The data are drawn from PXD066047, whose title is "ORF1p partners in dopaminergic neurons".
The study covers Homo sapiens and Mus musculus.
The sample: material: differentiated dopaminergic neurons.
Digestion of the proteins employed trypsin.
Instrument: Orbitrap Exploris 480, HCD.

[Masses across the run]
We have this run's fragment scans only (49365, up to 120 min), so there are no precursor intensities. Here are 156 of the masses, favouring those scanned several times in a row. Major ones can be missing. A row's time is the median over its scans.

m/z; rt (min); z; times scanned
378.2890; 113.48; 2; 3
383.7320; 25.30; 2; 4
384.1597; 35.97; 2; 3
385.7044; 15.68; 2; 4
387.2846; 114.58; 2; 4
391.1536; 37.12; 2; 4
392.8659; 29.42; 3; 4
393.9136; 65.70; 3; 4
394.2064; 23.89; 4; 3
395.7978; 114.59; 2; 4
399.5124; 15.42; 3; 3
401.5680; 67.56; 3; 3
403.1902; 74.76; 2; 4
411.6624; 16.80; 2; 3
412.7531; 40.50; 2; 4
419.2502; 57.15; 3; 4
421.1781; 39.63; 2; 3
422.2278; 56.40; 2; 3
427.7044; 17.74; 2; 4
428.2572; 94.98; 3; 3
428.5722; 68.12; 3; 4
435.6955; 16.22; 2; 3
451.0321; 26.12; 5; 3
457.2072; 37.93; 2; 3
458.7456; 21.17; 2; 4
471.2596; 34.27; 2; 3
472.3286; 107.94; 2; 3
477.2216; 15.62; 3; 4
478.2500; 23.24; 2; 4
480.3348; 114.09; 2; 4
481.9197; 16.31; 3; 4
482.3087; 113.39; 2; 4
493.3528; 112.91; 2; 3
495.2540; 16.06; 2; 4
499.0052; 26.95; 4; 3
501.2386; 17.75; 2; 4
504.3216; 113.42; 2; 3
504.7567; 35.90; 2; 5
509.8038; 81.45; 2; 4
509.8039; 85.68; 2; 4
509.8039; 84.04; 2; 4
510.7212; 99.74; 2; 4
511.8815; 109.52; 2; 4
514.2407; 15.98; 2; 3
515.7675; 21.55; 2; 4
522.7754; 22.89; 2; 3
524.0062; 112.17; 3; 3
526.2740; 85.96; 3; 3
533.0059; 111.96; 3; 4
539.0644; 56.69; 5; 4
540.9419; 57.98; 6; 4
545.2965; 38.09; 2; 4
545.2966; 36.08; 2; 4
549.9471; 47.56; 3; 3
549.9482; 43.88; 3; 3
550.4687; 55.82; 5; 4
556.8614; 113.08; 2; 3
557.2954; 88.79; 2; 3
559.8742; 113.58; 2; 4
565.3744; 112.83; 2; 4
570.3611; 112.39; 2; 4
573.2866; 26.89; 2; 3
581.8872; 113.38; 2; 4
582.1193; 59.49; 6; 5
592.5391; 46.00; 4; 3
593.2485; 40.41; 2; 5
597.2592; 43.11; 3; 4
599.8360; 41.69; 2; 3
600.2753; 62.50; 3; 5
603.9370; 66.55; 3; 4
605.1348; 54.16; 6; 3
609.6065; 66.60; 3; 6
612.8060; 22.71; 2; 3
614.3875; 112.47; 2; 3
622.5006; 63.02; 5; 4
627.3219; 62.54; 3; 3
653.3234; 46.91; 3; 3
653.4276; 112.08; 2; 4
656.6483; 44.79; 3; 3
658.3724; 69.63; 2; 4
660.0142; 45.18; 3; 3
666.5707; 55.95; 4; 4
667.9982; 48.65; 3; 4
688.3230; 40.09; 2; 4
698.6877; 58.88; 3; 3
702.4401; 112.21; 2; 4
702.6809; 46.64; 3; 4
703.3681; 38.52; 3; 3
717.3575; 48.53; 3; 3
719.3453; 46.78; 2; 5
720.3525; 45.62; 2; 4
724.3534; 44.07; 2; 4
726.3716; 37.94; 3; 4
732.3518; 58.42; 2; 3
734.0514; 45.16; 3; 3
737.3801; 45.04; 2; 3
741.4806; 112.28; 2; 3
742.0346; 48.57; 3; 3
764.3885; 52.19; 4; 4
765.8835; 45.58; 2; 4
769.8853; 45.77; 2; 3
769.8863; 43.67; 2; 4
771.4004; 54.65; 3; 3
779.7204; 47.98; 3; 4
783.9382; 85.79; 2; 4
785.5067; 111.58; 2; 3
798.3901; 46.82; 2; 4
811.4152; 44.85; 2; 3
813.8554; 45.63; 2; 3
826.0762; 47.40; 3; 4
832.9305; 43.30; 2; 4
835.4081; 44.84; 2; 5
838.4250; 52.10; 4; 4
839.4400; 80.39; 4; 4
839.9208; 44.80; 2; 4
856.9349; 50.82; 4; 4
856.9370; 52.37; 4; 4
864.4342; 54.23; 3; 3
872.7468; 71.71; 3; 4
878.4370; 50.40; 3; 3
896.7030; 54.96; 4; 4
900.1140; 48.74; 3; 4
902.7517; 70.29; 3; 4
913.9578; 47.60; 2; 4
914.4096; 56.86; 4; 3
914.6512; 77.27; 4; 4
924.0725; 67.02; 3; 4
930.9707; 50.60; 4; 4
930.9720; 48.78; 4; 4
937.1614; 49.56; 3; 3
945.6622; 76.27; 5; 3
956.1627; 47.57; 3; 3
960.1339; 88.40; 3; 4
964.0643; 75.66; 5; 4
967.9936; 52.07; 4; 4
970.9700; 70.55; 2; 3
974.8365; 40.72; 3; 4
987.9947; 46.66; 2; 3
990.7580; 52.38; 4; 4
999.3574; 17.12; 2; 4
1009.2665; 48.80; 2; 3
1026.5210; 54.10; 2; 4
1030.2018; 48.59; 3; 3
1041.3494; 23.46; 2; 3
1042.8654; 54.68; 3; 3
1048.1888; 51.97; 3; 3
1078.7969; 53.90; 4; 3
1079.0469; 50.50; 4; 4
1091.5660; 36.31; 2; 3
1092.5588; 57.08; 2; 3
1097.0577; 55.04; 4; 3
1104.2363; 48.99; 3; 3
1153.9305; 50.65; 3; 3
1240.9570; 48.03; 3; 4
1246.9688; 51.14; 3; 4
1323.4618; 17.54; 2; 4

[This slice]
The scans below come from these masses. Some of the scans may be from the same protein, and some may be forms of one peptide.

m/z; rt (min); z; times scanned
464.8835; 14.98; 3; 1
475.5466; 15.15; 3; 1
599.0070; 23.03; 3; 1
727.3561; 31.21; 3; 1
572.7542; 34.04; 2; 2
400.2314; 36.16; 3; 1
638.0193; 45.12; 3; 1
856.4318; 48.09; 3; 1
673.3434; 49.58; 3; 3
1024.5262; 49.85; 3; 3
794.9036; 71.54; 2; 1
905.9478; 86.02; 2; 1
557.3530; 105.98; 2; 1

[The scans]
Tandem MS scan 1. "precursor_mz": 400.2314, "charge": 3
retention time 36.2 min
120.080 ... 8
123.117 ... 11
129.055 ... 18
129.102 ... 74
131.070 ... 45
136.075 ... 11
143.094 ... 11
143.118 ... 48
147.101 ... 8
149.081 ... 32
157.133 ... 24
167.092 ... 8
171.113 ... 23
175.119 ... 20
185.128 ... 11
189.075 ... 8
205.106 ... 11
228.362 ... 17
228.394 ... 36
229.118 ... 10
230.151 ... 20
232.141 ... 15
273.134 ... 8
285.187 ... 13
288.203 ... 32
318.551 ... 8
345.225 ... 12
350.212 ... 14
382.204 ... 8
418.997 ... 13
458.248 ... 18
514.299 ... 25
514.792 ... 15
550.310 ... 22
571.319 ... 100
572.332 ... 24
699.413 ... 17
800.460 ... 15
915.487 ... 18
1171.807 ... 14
Proposed peptides:
  VALDTKGPEIR | 0.99
Labelled peaks:
a2+: 143.12
int(AL-CO): 157.13
b2+: 171.11
y1+: 175.12
int(AL): 185.13
int(LD): 229.12
int(TK): 230.15
y2+: 288.20
y6++: 350.21
y8++: 458.25
y4+: 514.30
y9++: 514.79
y10++: 550.31
y5+: 571.32
y5+ isotope: 572.33
y6+: 699.41
y7+: 800.46
y8+: 915.49

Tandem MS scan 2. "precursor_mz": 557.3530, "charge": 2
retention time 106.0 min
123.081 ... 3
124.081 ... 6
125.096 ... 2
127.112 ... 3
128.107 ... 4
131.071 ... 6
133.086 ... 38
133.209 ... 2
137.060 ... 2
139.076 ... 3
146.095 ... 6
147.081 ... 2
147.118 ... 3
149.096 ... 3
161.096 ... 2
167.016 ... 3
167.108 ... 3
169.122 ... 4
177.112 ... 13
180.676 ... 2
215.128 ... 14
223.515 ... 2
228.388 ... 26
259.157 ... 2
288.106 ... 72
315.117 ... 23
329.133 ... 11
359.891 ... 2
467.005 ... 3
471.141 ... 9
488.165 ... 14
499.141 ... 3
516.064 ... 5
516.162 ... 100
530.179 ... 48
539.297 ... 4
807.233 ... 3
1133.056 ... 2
Proposed peptides: none found

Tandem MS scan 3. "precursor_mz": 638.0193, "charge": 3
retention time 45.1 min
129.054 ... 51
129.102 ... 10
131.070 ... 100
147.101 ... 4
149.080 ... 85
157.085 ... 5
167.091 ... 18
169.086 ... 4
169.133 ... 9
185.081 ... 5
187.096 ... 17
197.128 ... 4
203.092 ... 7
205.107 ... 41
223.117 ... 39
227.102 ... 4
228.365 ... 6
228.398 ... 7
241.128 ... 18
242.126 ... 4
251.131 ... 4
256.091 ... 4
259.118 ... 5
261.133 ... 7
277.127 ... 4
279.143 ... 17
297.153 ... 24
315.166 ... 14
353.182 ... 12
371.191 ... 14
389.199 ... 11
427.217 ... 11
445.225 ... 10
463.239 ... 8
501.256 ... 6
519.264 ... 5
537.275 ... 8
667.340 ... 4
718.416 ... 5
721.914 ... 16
Proposed peptides:
  GSEPVPEKKLEPVVFEK | 0.60
Labelled peaks:
y1-H2O+: 129.10
b3-H2O+: 256.09
y6+: 718.42
y12++: 721.91

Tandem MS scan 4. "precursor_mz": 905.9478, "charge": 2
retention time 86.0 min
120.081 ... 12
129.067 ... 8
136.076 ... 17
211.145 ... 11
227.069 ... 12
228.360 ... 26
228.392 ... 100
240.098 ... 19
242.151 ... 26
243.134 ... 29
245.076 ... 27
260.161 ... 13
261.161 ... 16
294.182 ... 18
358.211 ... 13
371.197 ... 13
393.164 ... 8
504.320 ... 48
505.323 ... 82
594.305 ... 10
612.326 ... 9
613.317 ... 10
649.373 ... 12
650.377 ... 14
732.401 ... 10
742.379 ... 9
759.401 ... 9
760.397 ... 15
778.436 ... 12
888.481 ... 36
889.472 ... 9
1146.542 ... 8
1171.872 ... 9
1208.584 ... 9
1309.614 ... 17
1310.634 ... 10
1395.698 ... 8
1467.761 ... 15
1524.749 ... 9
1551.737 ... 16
Proposed peptides:
  EDVPSERYLGYLEQL | 0.90
Labelled peaks:
imm Y: 136.08
b2-H2O+: 227.07
y2-H2O+: 242.15
y2-NH3+: 243.13
b2+: 245.08
y2+: 260.16
y3-H2O+: 371.20
b10+: 1146.54
b11+: 1309.61
b11+ isotope: 1310.63
y12+: 1467.76
b13+: 1551.74

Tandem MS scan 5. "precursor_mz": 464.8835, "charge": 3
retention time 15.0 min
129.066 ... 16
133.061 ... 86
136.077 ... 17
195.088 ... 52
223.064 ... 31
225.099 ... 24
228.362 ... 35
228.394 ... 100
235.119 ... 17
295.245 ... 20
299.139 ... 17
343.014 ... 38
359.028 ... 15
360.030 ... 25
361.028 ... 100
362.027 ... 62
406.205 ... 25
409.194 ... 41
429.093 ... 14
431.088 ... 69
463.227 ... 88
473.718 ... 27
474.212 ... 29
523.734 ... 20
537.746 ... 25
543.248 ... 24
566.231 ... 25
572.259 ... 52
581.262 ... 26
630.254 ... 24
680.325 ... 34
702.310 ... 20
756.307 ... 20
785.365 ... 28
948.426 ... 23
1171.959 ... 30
Proposed peptides:
  GGRQGSHHEQSVN | 0.99
Labelled peaks:
y1+: 133.06
b3++: 136.08
b8++: 409.19
b9++: 473.72
b9++ isotope: 474.21
b10++: 537.75
b11-H2O++: 572.26
b11++: 581.26
b7+: 680.33

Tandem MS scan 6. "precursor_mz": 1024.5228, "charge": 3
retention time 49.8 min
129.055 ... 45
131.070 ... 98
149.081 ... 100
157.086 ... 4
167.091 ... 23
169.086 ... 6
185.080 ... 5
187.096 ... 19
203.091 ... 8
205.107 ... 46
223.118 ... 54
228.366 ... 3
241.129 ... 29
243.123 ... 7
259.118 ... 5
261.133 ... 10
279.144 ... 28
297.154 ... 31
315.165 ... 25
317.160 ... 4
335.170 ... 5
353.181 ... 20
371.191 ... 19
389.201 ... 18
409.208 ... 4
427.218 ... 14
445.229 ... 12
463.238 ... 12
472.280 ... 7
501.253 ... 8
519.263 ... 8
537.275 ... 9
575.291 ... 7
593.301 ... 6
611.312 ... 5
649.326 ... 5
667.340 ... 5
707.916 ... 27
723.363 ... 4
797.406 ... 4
Proposed peptides:
  QVPGFGVADALGNRVGEAAHALGNTGHEIGR isolated at M+1 | 0.55
Labelled peaks:
y5-H2O++: 297.15
y5-H2O+: 593.30
y5+: 611.31
b7-H2O+: 667.34

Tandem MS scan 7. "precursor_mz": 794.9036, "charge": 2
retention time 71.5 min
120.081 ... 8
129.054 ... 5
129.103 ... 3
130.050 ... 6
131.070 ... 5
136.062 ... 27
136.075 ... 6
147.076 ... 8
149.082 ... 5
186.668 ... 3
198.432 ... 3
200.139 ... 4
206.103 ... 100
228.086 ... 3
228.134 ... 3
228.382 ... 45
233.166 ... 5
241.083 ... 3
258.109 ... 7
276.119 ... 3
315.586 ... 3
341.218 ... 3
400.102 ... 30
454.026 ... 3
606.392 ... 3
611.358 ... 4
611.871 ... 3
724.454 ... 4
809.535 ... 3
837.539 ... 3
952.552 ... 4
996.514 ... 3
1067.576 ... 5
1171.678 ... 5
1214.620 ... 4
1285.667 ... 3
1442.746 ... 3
Proposed peptides:
  NLLNRIIDDM(ox)VEQ | 0.99
Labelled peaks:
y1-NH3+: 130.05
y1+: 147.08
a2+: 200.14
b2+: 228.13
y2-H2O+: 258.11
y2+: 276.12
b3+: 341.22
b5+: 611.36
b6+: 724.45
a7+: 809.54
b7+: 837.54
b8+: 952.55
b9+: 1067.58
b10+: 1214.62
b12+: 1442.75

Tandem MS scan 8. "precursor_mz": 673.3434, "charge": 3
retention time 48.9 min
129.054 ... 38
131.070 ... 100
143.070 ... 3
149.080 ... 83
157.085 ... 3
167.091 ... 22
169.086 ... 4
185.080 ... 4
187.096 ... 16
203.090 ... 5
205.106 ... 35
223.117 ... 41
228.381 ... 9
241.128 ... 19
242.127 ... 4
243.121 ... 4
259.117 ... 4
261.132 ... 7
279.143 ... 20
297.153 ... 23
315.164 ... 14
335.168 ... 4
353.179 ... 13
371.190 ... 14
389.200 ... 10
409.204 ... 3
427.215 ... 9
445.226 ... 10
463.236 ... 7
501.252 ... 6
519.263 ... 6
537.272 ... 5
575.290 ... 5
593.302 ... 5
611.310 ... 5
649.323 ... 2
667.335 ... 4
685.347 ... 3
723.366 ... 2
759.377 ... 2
Proposed peptides:
  LM(ox)PPPPQKNKDSWLDHV | 0.65
Labelled peaks:
y4++: 242.13
b2-H2O+: 243.12
b2+: 261.13
y5++: 335.17
b9-H2O++: 501.25
b6+: 649.32
parent-H2O+++: 667.34
y11++: 685.35
b7-H2O+: 759.38

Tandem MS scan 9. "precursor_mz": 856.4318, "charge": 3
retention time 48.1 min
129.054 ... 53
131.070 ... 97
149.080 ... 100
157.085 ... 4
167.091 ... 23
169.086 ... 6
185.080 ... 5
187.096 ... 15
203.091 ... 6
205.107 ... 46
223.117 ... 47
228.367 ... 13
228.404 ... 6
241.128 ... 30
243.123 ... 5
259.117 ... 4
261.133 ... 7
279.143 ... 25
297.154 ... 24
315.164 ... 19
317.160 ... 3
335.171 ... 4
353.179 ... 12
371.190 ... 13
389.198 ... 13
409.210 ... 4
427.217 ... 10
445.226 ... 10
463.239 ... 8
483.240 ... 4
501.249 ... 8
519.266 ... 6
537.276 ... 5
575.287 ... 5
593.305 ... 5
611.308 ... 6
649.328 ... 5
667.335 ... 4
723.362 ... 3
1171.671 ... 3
Proposed peptides: no confident match

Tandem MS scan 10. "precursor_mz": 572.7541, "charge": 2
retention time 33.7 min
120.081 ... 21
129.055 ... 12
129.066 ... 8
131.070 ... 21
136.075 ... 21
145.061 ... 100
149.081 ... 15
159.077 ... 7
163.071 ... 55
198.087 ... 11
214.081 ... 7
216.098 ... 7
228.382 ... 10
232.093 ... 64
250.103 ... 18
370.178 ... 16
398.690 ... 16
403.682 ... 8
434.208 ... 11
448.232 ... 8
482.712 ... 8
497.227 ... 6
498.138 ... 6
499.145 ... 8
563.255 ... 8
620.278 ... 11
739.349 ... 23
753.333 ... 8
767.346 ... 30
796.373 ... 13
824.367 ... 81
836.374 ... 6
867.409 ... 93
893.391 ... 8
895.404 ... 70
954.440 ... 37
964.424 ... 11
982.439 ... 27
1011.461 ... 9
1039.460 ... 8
Proposed peptides:
  QSSGHGRQGSGS | 0.60
Labelled peaks:
y2-H2O+: 145.06
y2+: 163.07
b2-H2O+: 198.09
b2+: 216.10
y3-H2O+: 232.09
y3+: 250.10
b10-H2O++: 482.71
y8-H2O+: 767.35
y9-H2O+: 824.37
a9+: 867.41
b9+: 895.40
a10+: 954.44
b10-H2O+: 964.42
b10+: 982.44
a11+: 1011.46
b11+: 1039.46

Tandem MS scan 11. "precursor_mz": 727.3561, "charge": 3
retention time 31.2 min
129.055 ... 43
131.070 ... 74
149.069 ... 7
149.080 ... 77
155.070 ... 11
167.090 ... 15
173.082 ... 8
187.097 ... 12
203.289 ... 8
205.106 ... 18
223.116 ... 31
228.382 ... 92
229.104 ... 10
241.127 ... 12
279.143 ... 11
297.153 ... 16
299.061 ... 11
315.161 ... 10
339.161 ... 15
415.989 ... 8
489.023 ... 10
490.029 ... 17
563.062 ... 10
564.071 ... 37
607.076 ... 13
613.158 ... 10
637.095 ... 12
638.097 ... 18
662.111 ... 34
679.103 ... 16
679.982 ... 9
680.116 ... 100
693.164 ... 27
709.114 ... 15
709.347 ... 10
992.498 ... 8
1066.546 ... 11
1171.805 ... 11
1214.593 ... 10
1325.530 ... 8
Proposed peptides:
  QAPGKGLEWVAVM(ox)SYNGNNK isolated at M+1 | 0.25
  QAPGKGLEWVAVM(ox)SYN(deam)GNNK | 0.25
Either deamidation, or the instrument picked a heavier isotope.
Labelled peaks (first sequence):
b3-H2O+: 279.14
b3+: 297.15
y6+: 709.35
b10+: 1066.55

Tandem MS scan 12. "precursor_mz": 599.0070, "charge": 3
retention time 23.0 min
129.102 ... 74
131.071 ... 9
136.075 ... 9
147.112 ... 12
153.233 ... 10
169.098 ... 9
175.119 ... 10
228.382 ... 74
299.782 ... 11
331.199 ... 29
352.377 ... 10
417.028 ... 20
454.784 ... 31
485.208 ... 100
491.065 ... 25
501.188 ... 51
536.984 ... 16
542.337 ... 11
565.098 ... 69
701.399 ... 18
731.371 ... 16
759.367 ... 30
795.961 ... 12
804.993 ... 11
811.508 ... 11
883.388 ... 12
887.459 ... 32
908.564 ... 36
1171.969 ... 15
Proposed peptides:
  ADSRESLKPAAKPLPSK | 0.90
Labelled peaks:
y1-H2O+: 129.10
y1+: 147.11
y3+: 331.20
y9++: 454.78
y15+++: 536.98
a7+: 731.37
b7+: 759.37
y15-H2O++: 795.96
y15++: 804.99
y8+: 811.51
b8+: 887.46
y9+: 908.56

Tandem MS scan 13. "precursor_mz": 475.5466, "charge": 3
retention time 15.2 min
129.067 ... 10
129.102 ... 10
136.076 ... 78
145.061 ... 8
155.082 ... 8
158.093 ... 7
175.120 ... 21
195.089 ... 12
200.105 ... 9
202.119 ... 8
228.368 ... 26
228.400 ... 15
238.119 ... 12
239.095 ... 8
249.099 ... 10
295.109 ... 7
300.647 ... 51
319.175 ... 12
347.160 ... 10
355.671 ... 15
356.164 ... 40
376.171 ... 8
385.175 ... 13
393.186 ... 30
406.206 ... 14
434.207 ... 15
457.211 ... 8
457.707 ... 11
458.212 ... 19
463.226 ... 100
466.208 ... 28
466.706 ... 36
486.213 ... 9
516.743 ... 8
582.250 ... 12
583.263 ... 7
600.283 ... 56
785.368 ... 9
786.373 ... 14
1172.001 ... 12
Proposed peptides:
  AGSSSSYGQHGSGSR | 0.90
Labelled peaks:
b2+: 129.07
imm Y: 136.08
int(GS): 145.06
y1-NH3+: 158.09
y1+: 175.12
int(HG): 195.09
y6++: 300.65
y3+: 319.18
y7-H2O++: 355.67
y7-NH3++: 356.16
y8++: 393.19
y4+: 406.21
y5+: 463.23
y9-NH3++: 466.21
int(YGQH): 486.21
b13++: 582.25
y6-NH3+: 583.26
y6+: 600.28
y8+: 785.37

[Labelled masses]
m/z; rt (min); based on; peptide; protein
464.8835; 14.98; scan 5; GGRQGSHHEQSVN; FLG, a contaminant
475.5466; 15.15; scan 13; AGSSSSYGQHGSGSR; HRNR, a contaminant
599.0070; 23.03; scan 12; ADSRESLKPAAKPLPSK; MAP1B
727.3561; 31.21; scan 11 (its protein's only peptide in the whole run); QAPGKGLEWVAVM(ox)SYNGNNK isolated at M+1 (only a guess); Immunoglobulin gamma-1 heavy chain (P0DOX5), if the peptide is right (rests on one peptide)
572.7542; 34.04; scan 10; QSSGHGRQGSGS (uncertain); HRNR, a contaminant, if the peptide is right
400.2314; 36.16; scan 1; VALDTKGPEIR; PKM
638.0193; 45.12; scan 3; GSEPVPEKKLEPVVFEK (uncertain); SMAP2, if the peptide is right
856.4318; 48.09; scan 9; not assigned; -
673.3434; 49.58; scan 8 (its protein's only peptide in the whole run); LM(ox)PPPPQKNKDSWLDHV (uncertain); GLB1, if the peptide is right (rests on one peptide)
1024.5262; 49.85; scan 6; QVPGFGVADALGNRVGEAAHALGNTGHEIGR isolated at M+1 (uncertain); DMKN, if the peptide is right
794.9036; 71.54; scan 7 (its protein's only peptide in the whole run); NLLNRIIDDM(ox)VEQ; MUC7 (rests on one peptide)
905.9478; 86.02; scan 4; EDVPSERYLGYLEQL; CSN1S1 of Bos taurus, a contaminant
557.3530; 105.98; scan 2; not assigned; -